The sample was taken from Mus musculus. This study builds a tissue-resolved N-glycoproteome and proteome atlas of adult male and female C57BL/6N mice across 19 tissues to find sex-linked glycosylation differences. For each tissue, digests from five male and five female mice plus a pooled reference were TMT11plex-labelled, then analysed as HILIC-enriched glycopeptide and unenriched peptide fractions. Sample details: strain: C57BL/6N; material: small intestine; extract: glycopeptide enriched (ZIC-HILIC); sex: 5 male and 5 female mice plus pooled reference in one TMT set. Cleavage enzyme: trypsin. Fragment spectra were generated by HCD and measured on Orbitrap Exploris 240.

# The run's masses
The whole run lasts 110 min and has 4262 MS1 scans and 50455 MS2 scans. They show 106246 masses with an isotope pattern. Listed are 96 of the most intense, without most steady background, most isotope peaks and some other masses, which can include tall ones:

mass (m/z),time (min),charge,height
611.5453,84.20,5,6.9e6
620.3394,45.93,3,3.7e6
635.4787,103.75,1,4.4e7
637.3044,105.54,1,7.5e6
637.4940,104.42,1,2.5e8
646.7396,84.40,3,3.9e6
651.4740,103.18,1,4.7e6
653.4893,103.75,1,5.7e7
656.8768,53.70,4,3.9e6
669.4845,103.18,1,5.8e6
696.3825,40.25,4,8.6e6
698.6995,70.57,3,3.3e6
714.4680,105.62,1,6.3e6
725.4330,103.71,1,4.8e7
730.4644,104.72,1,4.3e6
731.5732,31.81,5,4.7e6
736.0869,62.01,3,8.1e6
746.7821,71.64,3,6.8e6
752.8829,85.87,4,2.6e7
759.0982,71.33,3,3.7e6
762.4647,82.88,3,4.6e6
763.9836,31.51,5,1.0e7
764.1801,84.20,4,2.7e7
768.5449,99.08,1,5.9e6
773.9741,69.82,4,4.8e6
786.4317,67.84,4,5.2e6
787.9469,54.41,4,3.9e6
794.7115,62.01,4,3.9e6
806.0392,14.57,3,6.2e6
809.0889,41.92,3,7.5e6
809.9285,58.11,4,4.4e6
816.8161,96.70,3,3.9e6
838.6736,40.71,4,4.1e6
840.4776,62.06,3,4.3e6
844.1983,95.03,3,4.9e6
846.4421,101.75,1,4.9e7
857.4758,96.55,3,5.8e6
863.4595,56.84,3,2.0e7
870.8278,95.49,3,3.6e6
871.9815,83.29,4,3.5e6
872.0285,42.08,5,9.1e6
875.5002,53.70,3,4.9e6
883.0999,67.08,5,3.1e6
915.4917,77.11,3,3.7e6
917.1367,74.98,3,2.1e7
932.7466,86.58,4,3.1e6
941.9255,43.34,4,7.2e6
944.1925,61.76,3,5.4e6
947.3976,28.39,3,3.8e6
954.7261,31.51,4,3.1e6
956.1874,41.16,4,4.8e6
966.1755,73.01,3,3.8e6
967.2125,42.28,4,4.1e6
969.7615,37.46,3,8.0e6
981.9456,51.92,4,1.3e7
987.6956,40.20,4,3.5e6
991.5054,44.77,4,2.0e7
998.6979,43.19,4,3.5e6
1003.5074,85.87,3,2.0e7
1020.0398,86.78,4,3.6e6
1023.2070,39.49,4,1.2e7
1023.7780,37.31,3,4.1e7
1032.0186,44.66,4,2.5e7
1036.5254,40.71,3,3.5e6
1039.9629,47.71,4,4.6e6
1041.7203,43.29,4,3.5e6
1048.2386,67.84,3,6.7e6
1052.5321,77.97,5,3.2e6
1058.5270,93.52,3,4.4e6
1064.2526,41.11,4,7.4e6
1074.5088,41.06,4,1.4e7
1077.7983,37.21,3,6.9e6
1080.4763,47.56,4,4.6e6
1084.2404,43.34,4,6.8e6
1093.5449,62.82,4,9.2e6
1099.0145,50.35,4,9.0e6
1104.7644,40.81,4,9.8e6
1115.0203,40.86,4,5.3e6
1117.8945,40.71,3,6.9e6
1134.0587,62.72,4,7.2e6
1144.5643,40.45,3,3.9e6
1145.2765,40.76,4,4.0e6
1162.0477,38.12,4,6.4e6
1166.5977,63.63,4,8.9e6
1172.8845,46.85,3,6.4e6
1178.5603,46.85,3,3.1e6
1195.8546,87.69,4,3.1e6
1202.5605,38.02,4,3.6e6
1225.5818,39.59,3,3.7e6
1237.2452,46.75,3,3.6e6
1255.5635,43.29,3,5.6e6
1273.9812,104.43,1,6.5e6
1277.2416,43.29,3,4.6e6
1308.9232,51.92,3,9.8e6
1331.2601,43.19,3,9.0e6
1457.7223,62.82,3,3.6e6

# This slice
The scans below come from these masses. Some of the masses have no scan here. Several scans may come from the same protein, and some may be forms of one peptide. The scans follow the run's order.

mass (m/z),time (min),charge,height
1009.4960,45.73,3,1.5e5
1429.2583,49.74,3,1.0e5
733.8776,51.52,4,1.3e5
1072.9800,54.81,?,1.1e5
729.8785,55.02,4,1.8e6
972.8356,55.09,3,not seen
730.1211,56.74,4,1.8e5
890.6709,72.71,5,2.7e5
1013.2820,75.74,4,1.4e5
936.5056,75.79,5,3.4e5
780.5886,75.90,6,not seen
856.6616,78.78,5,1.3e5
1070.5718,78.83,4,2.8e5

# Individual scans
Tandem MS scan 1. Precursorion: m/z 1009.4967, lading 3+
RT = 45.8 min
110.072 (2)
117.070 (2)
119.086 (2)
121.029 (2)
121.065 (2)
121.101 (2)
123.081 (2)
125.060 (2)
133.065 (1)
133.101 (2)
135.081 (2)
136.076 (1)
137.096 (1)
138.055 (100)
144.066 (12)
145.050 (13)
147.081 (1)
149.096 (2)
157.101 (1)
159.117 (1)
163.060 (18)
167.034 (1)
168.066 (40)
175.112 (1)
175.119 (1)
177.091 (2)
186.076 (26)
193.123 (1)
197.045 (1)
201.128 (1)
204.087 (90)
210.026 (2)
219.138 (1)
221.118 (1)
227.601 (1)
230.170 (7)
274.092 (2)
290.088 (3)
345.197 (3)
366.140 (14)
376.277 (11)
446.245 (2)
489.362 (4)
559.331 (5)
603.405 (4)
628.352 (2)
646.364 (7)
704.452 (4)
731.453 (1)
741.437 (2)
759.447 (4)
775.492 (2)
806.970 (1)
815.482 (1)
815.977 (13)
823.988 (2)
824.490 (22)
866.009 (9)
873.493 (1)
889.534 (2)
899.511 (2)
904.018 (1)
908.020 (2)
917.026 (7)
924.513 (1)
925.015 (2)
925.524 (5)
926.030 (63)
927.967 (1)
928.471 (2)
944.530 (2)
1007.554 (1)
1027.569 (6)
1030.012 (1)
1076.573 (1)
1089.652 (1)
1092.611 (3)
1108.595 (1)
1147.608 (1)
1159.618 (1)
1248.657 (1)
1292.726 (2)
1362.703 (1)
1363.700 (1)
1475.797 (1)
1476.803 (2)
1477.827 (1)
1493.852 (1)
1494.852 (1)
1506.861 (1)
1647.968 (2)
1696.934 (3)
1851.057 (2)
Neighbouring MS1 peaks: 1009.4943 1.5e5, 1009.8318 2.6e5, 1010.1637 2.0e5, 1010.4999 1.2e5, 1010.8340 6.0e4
Best candidate: [TMT6plex]-DTLSINATNIK[TMT6plex] carrying about 1379 Da of N-glycan of unsettled composition
Reliability: 90%
Not ruled out: nothing close
Assigned peaks: 138.055 (HexNAc fragment oxonium); 204.087 (HexNAc oxonium); 926.030 (Y1++); 168.066 (HexNAc-2H2O oxonium); 186.076 (HexNAc-H2O oxonium); 824.490 (Y0++); 366.140 (HexHexNAc oxonium); 144.066 (HexNAc fragment oxonium); 376.277 (y1+); 646.364 (b4+); 230.170 (tag ion); 1027.569 (b8-H2O+); 559.331 (b3+); 759.447 (b5+); 704.452 (y4+); 603.405 (y3+); 489.362 (y2+); 345.197 (b1+); 775.492 (y5+); 446.245 (b2+); 1647.968 (Y0+); 741.437 (b5-H2O+); 944.530 (b7+); 1851.057 (Y1+); 889.534 (y6+); 628.352 (b4-H2O+); 1108.595 (Y3++); 731.453 (a5+); 1089.652 (y8+); 873.493 (b6+); 1159.618 (b9+)

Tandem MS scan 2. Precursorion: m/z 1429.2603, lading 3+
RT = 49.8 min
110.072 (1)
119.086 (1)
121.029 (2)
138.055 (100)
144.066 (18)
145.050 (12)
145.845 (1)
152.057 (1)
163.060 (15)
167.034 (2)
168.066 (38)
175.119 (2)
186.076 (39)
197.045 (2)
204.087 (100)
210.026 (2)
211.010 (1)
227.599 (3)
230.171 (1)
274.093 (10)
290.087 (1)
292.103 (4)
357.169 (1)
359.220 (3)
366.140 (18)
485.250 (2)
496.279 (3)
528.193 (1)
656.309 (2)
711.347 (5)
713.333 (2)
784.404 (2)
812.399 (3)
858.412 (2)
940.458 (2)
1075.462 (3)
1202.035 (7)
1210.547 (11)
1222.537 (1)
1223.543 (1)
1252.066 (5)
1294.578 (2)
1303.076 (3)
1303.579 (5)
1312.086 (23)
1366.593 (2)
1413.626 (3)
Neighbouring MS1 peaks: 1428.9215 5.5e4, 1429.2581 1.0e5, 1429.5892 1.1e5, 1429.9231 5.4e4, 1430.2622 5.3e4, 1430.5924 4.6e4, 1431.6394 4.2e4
Best candidate: [TMT6plex]-EHC[Carbamidomethyl]GVQNGSFGC[Carbamidomethyl]FPEYFR plus an N-glycan near 1865 Da; its composition is open, taking the precursor as the M+1 isotope peak
Reliability: 90%
Not ruled out: nothing close
Assigned peaks: 204.087 (HexNAc oxonium); 138.055 (HexNAc fragment oxonium); 186.076 (HexNAc-H2O oxonium); 168.066 (HexNAc-2H2O oxonium); 1312.086 (Y1++); 366.140 (HexHexNAc oxonium); 144.066 (HexNAc fragment oxonium); 1210.547 (Y0++); 711.347 (y5+); 812.399 (b5+); 496.279 (b2+); 1075.462 (y8+); 1413.626 (Y2++); 940.458 (b6+); 858.412 (y6+); 656.309 (b3+); 175.119 (y1+); 485.250 (y3+); 1366.593 (y11+); 784.404 (a5+); 713.333 (b4+); 230.171 (tag ion); 528.193 (Hex2HexNAc oxonium); 110.072 (imm H); 357.169 (b4++); 1223.543 (y9+ iso1); 1222.537 (y9+)

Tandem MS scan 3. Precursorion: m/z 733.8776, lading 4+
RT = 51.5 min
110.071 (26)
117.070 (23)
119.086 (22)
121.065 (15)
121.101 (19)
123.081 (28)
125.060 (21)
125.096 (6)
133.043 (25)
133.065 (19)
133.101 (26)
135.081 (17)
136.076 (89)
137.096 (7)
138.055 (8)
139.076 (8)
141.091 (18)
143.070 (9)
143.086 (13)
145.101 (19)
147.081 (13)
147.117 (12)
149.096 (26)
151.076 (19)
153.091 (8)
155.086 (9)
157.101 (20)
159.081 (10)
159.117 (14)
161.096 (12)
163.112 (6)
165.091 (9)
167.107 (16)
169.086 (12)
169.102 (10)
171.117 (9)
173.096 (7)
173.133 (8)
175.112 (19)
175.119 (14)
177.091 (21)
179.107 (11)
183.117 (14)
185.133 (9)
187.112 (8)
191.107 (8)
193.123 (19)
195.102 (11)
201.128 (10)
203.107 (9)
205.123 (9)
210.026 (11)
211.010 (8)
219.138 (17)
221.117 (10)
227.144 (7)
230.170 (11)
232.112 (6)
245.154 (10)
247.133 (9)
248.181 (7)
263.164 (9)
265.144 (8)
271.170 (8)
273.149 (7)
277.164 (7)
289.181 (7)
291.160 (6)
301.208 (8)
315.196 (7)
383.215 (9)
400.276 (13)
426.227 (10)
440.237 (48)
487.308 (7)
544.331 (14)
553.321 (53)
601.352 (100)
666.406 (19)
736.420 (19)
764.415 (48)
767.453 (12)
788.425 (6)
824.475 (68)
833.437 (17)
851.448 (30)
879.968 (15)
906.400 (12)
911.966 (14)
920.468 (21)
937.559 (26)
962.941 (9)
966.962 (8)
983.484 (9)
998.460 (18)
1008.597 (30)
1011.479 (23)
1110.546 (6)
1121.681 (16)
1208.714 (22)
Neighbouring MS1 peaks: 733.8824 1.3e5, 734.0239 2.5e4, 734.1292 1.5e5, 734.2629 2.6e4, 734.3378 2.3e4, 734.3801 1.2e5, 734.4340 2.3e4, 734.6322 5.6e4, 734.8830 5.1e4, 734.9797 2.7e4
Best candidate: [TMT6plex]-AVSGGYSC[Carbamidomethyl]VTM[Oxidation]GGDHSLAIGTIIGHAR
Reliability: 98%
Not ruled out: nothing close
Assigned peaks: 601.352 (b5+); 136.076 (imm Y); 824.475 (y8+); 553.321 (y5+); 440.237 (y4+); 764.415 (b6+); 1008.597 (y10+); 851.448 (b7+); 110.071 (imm H); 937.559 (y9+); 133.043 (imm C(cam)); 1011.479 (b8+); 1208.714 (y12+); 666.406 (y6+); 736.420 (a6+); 998.460 (b18++); 833.437 (b7-H2O+); 1121.681 (y11+); 879.968 (y18-CH4SO++); 544.331 (b4+); 911.966 (y18++); 175.119 (y1+); 400.276 (b2+); 906.400 (b16++); 767.453 (y7+); 230.170 (tag ion); 383.215 (y3+); 983.484 (a8+); 962.941 (b17++); 301.208 (b1+); 277.164 (y5++); 487.308 (b3+); 1110.546 (b9+)

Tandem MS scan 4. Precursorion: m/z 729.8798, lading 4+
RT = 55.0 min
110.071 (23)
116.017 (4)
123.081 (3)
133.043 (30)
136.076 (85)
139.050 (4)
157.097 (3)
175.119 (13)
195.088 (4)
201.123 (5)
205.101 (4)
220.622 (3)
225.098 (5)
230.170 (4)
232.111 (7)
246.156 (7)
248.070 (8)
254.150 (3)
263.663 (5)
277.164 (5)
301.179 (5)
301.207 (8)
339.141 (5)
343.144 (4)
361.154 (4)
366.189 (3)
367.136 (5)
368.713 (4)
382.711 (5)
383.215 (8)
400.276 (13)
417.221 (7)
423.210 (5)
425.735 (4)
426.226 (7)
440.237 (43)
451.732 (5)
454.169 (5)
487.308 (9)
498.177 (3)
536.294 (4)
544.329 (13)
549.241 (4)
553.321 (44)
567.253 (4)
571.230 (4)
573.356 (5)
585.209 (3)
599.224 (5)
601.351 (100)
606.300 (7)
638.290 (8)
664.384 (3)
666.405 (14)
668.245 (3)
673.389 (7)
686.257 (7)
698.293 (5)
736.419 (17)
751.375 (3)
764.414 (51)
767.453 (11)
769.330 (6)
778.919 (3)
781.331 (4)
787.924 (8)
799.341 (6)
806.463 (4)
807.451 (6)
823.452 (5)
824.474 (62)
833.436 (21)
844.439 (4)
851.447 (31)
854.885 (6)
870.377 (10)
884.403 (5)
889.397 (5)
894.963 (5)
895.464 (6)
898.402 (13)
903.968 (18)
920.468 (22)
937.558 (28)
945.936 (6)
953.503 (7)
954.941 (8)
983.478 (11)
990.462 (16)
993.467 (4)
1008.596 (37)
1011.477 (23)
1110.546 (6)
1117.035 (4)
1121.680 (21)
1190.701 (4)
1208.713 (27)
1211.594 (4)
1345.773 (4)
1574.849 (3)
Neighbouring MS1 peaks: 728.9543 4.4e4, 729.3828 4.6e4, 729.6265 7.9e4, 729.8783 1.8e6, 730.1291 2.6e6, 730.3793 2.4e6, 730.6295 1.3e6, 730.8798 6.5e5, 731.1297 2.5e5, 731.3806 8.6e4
Compared with scan 3, the neutral mass is about 15.99 Da lighter. Shared peaks include that scan's y5++, y6+, y7+, y8+, y9+, y10+, y11+ and y12+. Moved by the same mass, divided by the ion's charge: scan 3's b16++ to 898.402, b17++ to 954.941, b18++ to 990.462, y18++ to 903.968.
Best candidate: [TMT6plex]-AVSGGYSC[Carbamidomethyl]VTMGGDHSLAIGTIIGHAR
Reliability: 99%
Not ruled out: nothing close
Assigned peaks: 601.351 (b5+); 136.076 (imm Y); 824.474 (y8+); 764.414 (b6+); 553.321 (y5+); 440.237 (y4+); 1008.596 (y10+); 851.447 (b7+); 133.043 (imm C(cam)); 937.558 (y9+); 1208.713 (y12+); 110.071 (imm H); 1011.477 (b8+); 1121.680 (y11+); 833.436 (b7-H2O+); 903.968 (y18++); 736.419 (a6+); 990.462 (b18++); 666.405 (y6+); 175.119 (y1+); 544.329 (b4+); 400.276 (b2+); 898.402 (b16++); 983.478 (a8+); 767.453 (y7+); 487.308 (b3+); 787.924 (y16++); 954.941 (b17++); 383.215 (y3+); 301.207 (b1+); 248.070 (int. SC[Carbamidomethyl]); 673.389 (y13++); 246.156 (y2+); 953.503 (y19++); 895.464 (y18-H2O++ iso1); 1110.546 (b9+); 945.936 (b17-H2O++); 854.885 (b15++); 807.451 (y8-NH3+); 277.164 (y5++); 423.210 (y4-NH3+); 889.397 (b16-H2O++); 225.098 (int. HS); 894.963 (y18-H2O++); 367.136 (int. GGDH); 573.356 (a5+); 823.452 (a7+); 201.123 (int. VT); 195.088 (int. GH); 844.439 (y17-H2O++); 343.144 (int. C[Carbamidomethyl]VT-H2O); 993.467 (b8-H2O+); 1117.035 (b21-H2O++); 230.170 (tag ion); 806.463 (y8-H2O+); 536.294 (y5-NH3+); 1211.594 (b10+); 1345.773 (y13+); 361.154 (int. C[Carbamidomethyl]VT); 1190.701 (y12-H2O+); 366.189 (y3-NH3+); 664.384 (y13-H2O++); 778.919 (y16-H2O++); 1574.849 (y16+); 220.622 (y4++)

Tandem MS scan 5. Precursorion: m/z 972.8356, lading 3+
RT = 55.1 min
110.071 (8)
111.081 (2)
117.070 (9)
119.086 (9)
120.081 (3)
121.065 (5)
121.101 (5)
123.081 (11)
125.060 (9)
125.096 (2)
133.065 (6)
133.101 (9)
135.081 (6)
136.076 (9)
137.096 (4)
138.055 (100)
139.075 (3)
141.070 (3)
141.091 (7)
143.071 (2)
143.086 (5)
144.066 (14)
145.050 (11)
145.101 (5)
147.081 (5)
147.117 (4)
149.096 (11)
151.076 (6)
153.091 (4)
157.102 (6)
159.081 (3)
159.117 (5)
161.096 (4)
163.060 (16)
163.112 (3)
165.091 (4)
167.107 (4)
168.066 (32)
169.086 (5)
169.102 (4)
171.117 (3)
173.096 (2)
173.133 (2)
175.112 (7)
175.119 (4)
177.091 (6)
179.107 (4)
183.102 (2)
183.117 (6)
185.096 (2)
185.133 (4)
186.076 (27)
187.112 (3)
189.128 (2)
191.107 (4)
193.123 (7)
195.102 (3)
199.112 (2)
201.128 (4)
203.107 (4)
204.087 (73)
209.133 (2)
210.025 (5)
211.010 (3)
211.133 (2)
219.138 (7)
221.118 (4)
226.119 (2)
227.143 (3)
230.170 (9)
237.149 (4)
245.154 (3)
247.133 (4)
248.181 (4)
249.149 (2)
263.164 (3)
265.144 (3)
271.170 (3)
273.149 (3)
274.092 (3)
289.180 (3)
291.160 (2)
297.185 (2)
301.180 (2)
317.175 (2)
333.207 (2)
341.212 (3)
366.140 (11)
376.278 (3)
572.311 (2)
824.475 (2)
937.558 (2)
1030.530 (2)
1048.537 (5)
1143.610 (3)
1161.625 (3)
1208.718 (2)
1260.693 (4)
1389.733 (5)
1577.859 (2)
Same neutral mass as scan 4, in a different charge state and at about the same time. The peaks in common include scan 4's y1+, y8+, y9+ and y12+.
Best candidate: [TMT6plex]-AVSGGYSC[Carbamidomethyl]VTMGGDHSLAIGTIIGHAR
Reliability: 60%
Not ruled out: nothing close
Assigned peaks: 230.170 (tag ion); 136.076 (imm Y); 110.071 (imm H); 175.119 (y1+); 824.475 (y8+); 1208.718 (y12+); 937.558 (y9+)

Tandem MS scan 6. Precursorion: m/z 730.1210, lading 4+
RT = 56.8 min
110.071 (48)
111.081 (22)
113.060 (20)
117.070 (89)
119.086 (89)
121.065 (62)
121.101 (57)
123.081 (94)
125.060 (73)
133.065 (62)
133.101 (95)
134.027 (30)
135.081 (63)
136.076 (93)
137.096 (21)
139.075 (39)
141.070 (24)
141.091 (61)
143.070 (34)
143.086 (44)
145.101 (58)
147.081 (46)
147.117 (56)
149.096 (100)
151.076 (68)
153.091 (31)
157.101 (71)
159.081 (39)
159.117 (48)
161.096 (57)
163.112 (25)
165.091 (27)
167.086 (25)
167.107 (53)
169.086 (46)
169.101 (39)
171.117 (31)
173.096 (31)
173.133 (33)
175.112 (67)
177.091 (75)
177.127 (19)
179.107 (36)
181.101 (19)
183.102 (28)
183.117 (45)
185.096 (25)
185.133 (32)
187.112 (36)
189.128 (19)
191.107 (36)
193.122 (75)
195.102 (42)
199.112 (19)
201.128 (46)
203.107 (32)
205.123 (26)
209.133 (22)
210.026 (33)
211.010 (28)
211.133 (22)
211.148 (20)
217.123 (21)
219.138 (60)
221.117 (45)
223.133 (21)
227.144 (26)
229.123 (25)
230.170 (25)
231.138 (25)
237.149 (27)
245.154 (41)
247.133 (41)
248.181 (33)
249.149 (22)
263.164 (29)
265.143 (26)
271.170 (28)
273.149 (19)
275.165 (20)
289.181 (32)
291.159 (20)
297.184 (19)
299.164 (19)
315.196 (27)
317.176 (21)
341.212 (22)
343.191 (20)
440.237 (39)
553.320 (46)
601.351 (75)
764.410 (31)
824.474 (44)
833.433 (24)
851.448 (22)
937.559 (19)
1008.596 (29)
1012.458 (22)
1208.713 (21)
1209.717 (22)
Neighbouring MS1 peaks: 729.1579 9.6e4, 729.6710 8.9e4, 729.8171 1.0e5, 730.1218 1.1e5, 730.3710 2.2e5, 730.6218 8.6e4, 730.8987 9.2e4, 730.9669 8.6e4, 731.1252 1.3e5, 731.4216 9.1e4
Best candidate: [TMT6plex]-AVSGGYSC[Carbamidomethyl]VTMGGDHSLAIGTIIGHAR isolated at M+1
Reliability: 90%
Not ruled out: nothing close
Assigned peaks: 136.076 (imm Y); 601.351 (b5+); 110.071 (imm H); 553.320 (y5+); 824.474 (y8+); 440.237 (y4+); 764.410 (b6+); 1008.596 (y10+); 230.170 (tag ion); 833.433 (b7-H2O+); 851.448 (b7+); 1209.717 (y12+ iso1); 1208.713 (y12+); 937.559 (y9+)

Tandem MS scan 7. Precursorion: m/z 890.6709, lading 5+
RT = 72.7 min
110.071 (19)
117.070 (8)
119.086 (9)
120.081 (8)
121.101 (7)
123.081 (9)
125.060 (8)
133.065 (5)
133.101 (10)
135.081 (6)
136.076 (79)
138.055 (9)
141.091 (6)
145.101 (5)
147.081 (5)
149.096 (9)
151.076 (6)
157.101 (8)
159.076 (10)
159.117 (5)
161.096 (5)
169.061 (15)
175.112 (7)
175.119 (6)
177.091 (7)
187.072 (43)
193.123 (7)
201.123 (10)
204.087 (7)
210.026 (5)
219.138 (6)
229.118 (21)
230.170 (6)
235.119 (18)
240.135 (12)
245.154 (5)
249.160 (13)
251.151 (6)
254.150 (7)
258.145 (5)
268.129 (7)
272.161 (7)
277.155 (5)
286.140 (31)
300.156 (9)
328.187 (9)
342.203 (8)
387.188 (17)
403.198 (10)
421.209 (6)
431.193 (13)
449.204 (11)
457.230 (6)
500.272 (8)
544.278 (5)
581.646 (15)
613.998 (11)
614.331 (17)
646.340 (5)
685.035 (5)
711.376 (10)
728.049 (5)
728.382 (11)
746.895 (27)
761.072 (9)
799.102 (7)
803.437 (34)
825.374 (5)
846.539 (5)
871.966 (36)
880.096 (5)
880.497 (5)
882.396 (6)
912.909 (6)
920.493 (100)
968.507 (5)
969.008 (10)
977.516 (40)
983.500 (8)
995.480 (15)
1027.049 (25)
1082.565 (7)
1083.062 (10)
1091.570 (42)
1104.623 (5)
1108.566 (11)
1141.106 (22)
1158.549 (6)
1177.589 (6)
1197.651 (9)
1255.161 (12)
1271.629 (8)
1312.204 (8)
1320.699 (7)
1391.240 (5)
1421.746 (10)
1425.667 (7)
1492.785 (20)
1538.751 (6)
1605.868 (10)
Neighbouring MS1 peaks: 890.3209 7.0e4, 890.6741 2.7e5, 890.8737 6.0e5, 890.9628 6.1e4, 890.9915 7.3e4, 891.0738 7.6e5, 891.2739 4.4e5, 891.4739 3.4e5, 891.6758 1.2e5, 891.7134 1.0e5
Best candidate: EGVYITEEIHNTGLLSALDLVEVNPHLATSEEEAK[TMT6plex]ATAR
Reliability: 90%
Not ruled out: nothing close
Assigned peaks: 920.493 (y15++); 136.076 (imm Y); 187.072 (b2+); 1091.570 (y18++); 977.516 (y16++); 871.966 (y14++); 803.437 (y13++); 286.140 (b3+); 746.895 (y12++); 1027.049 (y17++); 1141.106 (y19++); 229.118 (int. LD); 1492.785 (y12+); 110.071 (imm H); 235.119 (int. PH); 614.331 (y15+++ iso1); 387.188 (int. SALD); 169.061 (b2-H2O+); 581.646 (y14+++); 249.160 (int. YI-CO); 431.193 (b4-H2O+); 1255.161 (y21++); 613.998 (y15+++); 728.382 (y18+++ iso1); 449.204 (b4+); 1083.062 (y18-NH3++); 1605.868 (y13+); 1421.746 (y11+); 969.008 (y16-NH3++); 159.076 (a2+); 201.123 (int. LS); 711.376 (y11++); 300.156 (int. ALD); 328.187 (int. DLV); 761.072 (y19+++); 1197.651 (y20++); 342.203 (int. LDL); 1320.699 (y10+); 268.129 (b3-H2O+); 1082.565 (y18-H2O++); 254.150 (int. TGL-H2O); 272.161 (int. TGL); 1425.667 (b13-H2O+); 251.151 (int. IH); 175.119 (y1+); 457.230 (int. DLVE); 421.209 (a4+); 1538.751 (b14-H2O+); 230.170 (tag ion); 277.155 (int. YI); 728.049 (y18+++); 258.145 (a3+); 968.507 (y16-H2O++); 544.278 (b5-H2O+); 846.539 (y6+); 1104.623 (y8+); 685.035 (y17+++)

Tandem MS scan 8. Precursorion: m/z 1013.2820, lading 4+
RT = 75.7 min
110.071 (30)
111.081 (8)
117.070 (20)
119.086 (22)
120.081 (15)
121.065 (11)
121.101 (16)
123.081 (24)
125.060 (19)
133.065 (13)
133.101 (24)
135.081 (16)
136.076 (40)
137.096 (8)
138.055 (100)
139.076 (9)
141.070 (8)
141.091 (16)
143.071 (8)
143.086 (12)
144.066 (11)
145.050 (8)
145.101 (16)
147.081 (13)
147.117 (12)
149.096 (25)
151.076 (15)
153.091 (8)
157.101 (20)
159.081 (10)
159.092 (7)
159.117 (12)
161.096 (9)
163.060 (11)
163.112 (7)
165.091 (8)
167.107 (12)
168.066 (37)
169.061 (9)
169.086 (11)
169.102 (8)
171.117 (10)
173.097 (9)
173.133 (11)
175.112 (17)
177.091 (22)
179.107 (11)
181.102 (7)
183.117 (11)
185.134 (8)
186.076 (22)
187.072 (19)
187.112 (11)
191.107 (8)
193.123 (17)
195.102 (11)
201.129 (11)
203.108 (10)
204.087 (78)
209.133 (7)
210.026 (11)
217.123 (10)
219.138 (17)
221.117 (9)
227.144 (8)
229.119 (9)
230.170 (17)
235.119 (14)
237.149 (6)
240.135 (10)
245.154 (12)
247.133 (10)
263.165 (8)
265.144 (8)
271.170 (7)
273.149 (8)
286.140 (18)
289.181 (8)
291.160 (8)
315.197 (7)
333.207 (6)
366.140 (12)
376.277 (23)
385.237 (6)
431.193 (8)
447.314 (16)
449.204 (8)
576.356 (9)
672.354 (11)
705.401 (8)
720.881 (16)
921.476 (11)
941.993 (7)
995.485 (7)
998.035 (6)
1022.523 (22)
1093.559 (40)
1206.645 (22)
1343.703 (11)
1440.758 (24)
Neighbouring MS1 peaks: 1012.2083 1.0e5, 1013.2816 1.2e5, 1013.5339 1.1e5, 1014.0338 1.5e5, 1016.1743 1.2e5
Against scan 7, this peptide measures about 399.22 Da lighter. Recurring here: scan 7's b2+, b3+ and b4+. Shifted by that mass: that scan's y6+ to 447.314 (y2+ here), y8+ to 705.401 (y4+ here), y10+ to 921.476 (y6+ here), y11+ to 1022.523 (y7+ here), y12+ to 1093.559 (y8+ here).
Best candidate: EGVYITEEIHNTGLLSALDLVEVNPHLATSEEEAK[TMT6plex]
Reliability: 90%
Not ruled out: nothing close
Assigned peaks: 1093.559 (y8+); 136.076 (imm Y); 110.071 (imm H); 1440.758 (y11+); 376.277 (y1+); 1022.523 (y7+); 1206.645 (y9+); 187.072 (b2+); 286.140 (b3+); 230.170 (tag ion); 720.881 (y11++); 447.314 (y2+); 1343.703 (y10+); 672.354 (y10++); 921.476 (y6+); 576.356 (y3+); 169.061 (b2-H2O+); 431.193 (b4-H2O+); 705.401 (y4+); 449.204 (b4+); 941.993 (y32++++); 998.035 (y16++)

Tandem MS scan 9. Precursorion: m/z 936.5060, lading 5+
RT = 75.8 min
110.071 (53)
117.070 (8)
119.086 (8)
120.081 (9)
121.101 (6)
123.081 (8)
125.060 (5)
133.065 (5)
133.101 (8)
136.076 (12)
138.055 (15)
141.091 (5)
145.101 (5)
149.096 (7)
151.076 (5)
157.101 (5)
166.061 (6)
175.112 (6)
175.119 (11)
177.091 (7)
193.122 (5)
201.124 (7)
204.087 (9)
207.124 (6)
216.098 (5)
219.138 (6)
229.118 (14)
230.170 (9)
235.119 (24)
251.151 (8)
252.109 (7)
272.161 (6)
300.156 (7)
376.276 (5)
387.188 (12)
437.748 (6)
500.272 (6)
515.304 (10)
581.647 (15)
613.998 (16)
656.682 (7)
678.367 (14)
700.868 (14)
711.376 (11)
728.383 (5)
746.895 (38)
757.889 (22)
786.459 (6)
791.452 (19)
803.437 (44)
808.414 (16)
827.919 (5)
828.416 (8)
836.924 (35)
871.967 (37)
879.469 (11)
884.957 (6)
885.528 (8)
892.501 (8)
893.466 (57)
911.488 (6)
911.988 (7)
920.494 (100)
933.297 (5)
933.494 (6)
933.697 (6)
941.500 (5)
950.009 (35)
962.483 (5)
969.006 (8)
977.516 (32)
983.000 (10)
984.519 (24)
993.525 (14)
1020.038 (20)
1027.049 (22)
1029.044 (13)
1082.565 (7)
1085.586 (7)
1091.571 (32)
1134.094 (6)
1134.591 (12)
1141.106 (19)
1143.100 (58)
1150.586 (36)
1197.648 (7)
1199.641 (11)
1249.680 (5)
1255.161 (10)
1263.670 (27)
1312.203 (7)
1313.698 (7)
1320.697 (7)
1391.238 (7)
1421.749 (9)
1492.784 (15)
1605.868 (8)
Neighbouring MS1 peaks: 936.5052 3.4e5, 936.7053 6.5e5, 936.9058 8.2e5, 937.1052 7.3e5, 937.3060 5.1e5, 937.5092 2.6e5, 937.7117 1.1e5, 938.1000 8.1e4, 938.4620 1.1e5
Against scan 7, the neutral mass is about 229.18 Da heavier. Shared peaks include that scan's y15++, y15+++, y16++, y17++, y18++, y19++, y20++ and y21++. Shifted by that mass: scan 7's b3+ to 515.304, b4+ to 678.367.
Best candidate: [TMT6plex]-EGVYITEEIHNTGLLSALDLVEVNPHLATSEEEAK[TMT6plex]ATAR
Reliability: 99%
Not ruled out: nothing close
Assigned peaks: 920.494 (y15++); 1143.100 (b19++); 893.466 (b14++); 110.071 (imm H); 803.437 (y13++); 746.895 (y12++); 871.967 (y14++); 1150.586 (b8+); 950.009 (b15++); 836.924 (b13++); 1091.571 (y18++); 977.516 (y16++); 1263.670 (b9+); 235.119 (int. PH); 984.519 (b16-H2O++); 1027.049 (y17++); 757.889 (b11++); 1020.038 (b17-H2O++); 1141.106 (y19++); 791.452 (b5+); 808.414 (b12++); 613.998 (y15+++); 1492.784 (y12+); 581.647 (y14+++); 993.525 (b16++); 700.868 (b10++); 229.118 (int. LD); 678.367 (b4+); 1029.044 (b17++); 136.076 (imm Y); 387.188 (int. SALD); 1134.591 (b19-NH3++); 711.376 (y11++); 1199.641 (b20++); 175.119 (y1+); 1255.161 (y21++); 515.304 (b3+); 1421.749 (y11+); 230.170 (tag ion); 969.006 (y16-NH3++); 892.501 (b6+); 251.151 (int. IH); 828.416 (b13-NH3++); 1605.868 (y13+); 911.988 (y15-NH3++); 1085.586 (b18++); 1197.648 (y20++); 1082.565 (y18-H2O++); 1313.698 (b22++); 252.109 (int. HN); 300.156 (int. ALD); 201.124 (int. LS); 1320.697 (y10+); 884.957 (b14-NH3++); 1134.094 (b19-H2O++); 911.488 (y15-H2O++); 272.161 (int. TGL); 207.124 (int. PH-CO); 827.919 (b13-H2O++); 941.500 (b15-NH3++); 216.098 (int. NT)

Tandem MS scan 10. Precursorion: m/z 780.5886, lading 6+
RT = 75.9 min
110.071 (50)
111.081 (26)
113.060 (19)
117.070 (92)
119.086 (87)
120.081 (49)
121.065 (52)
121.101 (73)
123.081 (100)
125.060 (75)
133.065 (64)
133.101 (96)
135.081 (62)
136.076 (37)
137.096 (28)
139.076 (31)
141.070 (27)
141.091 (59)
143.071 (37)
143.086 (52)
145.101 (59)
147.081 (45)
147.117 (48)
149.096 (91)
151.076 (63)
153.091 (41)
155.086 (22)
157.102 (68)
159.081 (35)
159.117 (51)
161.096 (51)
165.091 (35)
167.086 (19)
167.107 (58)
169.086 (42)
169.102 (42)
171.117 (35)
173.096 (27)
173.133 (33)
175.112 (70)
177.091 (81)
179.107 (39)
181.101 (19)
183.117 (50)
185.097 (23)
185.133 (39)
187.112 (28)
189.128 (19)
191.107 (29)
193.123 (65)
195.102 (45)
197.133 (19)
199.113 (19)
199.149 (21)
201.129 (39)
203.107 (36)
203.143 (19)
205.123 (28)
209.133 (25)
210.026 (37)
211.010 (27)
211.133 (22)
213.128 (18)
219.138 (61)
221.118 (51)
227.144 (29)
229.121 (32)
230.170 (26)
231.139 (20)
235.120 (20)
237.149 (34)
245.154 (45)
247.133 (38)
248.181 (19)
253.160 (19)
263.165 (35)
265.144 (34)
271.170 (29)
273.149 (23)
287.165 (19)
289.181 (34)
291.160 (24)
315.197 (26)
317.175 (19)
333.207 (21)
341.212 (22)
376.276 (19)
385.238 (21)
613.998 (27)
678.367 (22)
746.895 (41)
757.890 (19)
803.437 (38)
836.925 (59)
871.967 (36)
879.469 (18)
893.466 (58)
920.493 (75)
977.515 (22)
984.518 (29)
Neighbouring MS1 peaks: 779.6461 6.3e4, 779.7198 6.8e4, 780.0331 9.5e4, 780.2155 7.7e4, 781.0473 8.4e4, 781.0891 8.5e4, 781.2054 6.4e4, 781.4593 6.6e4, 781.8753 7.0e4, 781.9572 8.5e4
Same neutral mass as scan 9, in a different charge state and at about the same time. Shared peaks include scan 9's b13++, b14++, y12++, y13++, y14++, y15++, y15+++ and y16++.
Best candidate: [TMT6plex]-EGVYITEEIHNTGLLSALDLVEVNPHLATSEEEAK[TMT6plex]ATAR
Reliability: 60%
Not ruled out: nothing close
Assigned peaks: 920.493 (y15++); 836.925 (b13++); 893.466 (b14++); 110.071 (imm H); 746.895 (y12++); 803.437 (y13++); 136.076 (imm Y); 871.967 (y14++); 984.518 (b16-H2O++); 613.998 (y15+++); 230.170 (tag ion); 678.367 (b4+); 977.515 (y16++); 757.890 (b11++)

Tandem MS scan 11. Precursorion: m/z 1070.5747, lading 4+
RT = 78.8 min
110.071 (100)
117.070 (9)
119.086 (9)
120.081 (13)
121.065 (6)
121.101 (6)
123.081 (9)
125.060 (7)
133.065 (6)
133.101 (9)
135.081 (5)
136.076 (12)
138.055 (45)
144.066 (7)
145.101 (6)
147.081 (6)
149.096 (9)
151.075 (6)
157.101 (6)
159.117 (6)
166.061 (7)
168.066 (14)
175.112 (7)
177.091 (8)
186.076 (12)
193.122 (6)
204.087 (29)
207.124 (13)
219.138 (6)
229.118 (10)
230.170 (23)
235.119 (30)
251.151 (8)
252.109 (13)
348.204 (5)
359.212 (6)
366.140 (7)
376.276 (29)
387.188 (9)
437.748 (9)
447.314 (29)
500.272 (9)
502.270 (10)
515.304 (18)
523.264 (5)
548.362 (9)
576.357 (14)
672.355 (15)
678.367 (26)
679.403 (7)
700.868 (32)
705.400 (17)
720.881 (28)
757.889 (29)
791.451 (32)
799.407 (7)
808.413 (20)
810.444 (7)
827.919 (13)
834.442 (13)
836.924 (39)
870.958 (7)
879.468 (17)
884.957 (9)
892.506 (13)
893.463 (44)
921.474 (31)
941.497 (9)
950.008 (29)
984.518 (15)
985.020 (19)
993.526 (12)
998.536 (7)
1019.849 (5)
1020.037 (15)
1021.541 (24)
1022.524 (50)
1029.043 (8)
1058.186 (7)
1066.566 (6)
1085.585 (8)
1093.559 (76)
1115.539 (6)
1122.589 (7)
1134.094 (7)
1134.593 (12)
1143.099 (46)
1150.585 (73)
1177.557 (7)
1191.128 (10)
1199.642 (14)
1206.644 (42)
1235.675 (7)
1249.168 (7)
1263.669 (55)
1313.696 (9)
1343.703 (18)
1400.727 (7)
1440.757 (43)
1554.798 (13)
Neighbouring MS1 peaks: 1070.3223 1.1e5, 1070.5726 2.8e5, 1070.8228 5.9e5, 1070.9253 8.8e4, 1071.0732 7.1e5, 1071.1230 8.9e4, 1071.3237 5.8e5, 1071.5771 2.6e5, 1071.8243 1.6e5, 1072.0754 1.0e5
Relative to scan 8, the neutral mass is about 229.17 Da heavier. Shared peaks include scan 8's y6+, y7+, y8+, y9+, y10+, y10++, y11+ and y11++. Moved by the same mass: that scan's b3+ to 515.304, b4+ to 678.367.
Best candidate: [TMT6plex]-EGVYITEEIHNTGLLSALDLVEVNPHLATSEEEAK[TMT6plex]
Reliability: 99%
Not ruled out: nothing close
Assigned peaks: 110.071 (imm H); 1093.559 (y8+); 1150.585 (b8+); 1263.669 (b9+); 1022.524 (y7+); 1143.099 (b19++); 893.463 (b14++); 1440.757 (y11+); 1206.644 (y9+); 836.924 (b13++); 700.868 (b10++); 791.451 (b5+); 921.474 (y6+); 235.119 (int. PH); 757.889 (b11++); 447.314 (y2+); 376.276 (y1+); 950.008 (b15++); 720.881 (y11++); 678.367 (b4+); 1021.541 (b7+); 230.170 (tag ion); 808.413 (b12++); 985.020 (b16-NH3++); 515.304 (b3+); 1343.703 (y10+); 705.400 (y4+); 1020.037 (b17-H2O++); 672.355 (y10++); 984.518 (b16-H2O++); 1199.642 (b20++); 576.357 (y3+); 827.919 (b13-H2O++); 1554.798 (y12+); 892.506 (b6+); 252.109 (int. HN); 834.442 (y5+); 207.124 (int. PH-CO); 136.076 (imm Y); 993.526 (b16++); 1134.593 (b19-NH3++); 229.118 (int. LD); 1191.128 (y20++); 387.188 (int. SALD); 884.957 (b14-NH3++); 1313.696 (b22++); 941.497 (y15++); 251.151 (int. IH); 1029.043 (b17++); 1085.585 (b18++); 1122.589 (a8+); 1249.168 (b21++); 1400.727 (b10+); 799.407 (b12-H2O++); 1235.675 (a9+); 1134.094 (b19-H2O++); 359.212 (b1+); 348.204 (int. PHL)

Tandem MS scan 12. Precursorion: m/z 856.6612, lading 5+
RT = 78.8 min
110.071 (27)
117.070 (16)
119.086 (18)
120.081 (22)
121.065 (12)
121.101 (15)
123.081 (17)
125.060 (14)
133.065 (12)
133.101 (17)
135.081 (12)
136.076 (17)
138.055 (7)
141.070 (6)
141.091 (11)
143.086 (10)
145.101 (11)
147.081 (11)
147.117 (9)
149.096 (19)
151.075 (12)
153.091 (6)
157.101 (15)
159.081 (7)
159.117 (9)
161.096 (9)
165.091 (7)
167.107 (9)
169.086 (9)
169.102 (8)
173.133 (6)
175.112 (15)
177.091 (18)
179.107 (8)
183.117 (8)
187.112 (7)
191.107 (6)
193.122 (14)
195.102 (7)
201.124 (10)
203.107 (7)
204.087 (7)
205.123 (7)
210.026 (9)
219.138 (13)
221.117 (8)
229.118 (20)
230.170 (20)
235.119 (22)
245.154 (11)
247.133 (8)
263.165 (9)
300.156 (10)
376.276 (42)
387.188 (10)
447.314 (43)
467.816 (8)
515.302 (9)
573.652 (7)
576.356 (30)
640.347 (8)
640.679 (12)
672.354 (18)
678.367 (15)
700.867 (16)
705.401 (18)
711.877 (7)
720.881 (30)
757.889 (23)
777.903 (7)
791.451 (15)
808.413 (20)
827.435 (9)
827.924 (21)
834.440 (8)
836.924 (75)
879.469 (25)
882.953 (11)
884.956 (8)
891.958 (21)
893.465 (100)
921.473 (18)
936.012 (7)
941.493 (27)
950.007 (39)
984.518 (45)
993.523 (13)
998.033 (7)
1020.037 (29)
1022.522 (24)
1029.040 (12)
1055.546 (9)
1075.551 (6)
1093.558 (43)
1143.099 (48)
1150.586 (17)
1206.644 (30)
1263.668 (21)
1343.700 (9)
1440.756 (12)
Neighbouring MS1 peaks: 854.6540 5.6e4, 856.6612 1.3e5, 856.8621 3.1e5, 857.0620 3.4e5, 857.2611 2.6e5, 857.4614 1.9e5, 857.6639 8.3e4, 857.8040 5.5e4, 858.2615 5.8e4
The same neutral mass as scan 11, in a different charge state and at about the same time. Shared peaks include that scan's y7+, y8+, y9+, y10+, y10++, y11+, y11++ and y15++.
Best candidate: [TMT6plex]-EGVYITEEIHNTGLLSALDLVEVNPHLATSEEEAK[TMT6plex]
Reliability: 99%
Not ruled out: nothing close
Assigned peaks: 893.465 (b14++); 836.924 (b13++); 1143.099 (b19++); 984.518 (b16-H2O++); 1093.558 (y8+); 447.314 (y2+); 376.276 (y1+); 950.007 (b15++); 1206.644 (y9+); 720.881 (y11++); 576.356 (y3+); 1020.037 (b17-H2O++); 941.493 (y15++); 110.071 (imm H); 1022.522 (y7+); 757.889 (b11++); 235.119 (int. PH); 891.958 (y14++); 827.924 (b13-H2O++); 1263.668 (b9+); 229.118 (int. LD); 808.413 (b12++); 230.170 (tag ion); 672.354 (y10++); 705.401 (y4+); 921.473 (y6+); 1150.586 (b8+); 136.076 (imm Y); 700.867 (b10++); 678.367 (b4+); 791.451 (b5+); 993.523 (b16++); 1029.040 (b17++); 1440.756 (y11+); 882.953 (y14-H2O++); 201.124 (int. LS); 387.188 (int. SALD); 300.156 (int. ALD); 1055.546 (y17++); 827.435 (y13++); 1343.700 (y10+); 515.302 (b3+); 834.440 (y5+); 884.956 (b14-NH3++); 777.903 (y12++); 711.877 (y11-H2O++); 998.033 (y16++); 1075.551 (y8-H2O+)

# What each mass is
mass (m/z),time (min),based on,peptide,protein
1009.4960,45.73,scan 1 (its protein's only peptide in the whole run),[TMT6plex]-DTLSINATNIK[TMT6plex] carrying about 1379 Da of N-glycan of unsettled composition,Egfr (rests on one peptide)
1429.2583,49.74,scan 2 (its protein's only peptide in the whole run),"[TMT6plex]-EHC[Carbamidomethyl]GVQNGSFGC[Carbamidomethyl]FPEYFR with an N-glycan of about 1865 Da, composition not settled, taking the precursor as the M+1 isotope peak",Fcgbpl1 (rests on one peptide)
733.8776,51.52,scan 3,[TMT6plex]-AVSGGYSC[Carbamidomethyl]VTM[Oxidation]GGDHSLAIGTIIGHAR,Arg2
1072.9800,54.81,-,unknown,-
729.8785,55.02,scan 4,[TMT6plex]-AVSGGYSC[Carbamidomethyl]VTMGGDHSLAIGTIIGHAR,Arg2
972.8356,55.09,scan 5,[TMT6plex]-AVSGGYSC[Carbamidomethyl]VTMGGDHSLAIGTIIGHAR (uncertain),"Arg2, if the peptide is right"
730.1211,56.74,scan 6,[TMT6plex]-AVSGGYSC[Carbamidomethyl]VTMGGDHSLAIGTIIGHAR isolated at M+1,Arg2
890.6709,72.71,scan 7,EGVYITEEIHNTGLLSALDLVEVNPHLATSEEEAK[TMT6plex]ATAR,Arg2
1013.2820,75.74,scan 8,EGVYITEEIHNTGLLSALDLVEVNPHLATSEEEAK[TMT6plex],Arg2
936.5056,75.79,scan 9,[TMT6plex]-EGVYITEEIHNTGLLSALDLVEVNPHLATSEEEAK[TMT6plex]ATAR,Arg2
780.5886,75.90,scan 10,[TMT6plex]-EGVYITEEIHNTGLLSALDLVEVNPHLATSEEEAK[TMT6plex]ATAR (uncertain),"Arg2, if the peptide is right"
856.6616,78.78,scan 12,[TMT6plex]-EGVYITEEIHNTGLLSALDLVEVNPHLATSEEEAK[TMT6plex],Arg2
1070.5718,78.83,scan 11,[TMT6plex]-EGVYITEEIHNTGLLSALDLVEVNPHLATSEEEAK[TMT6plex],Arg2

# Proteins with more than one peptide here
- Scans 3, 4, 6, 7, 8, 9, 11 and 12: 3 peptides of Arginase-2, mitochondrial (Arg2, O08691). These scans cover residues 106-132 and 275-313 of its 354 residues. Scans 5 and 10 may belong here too.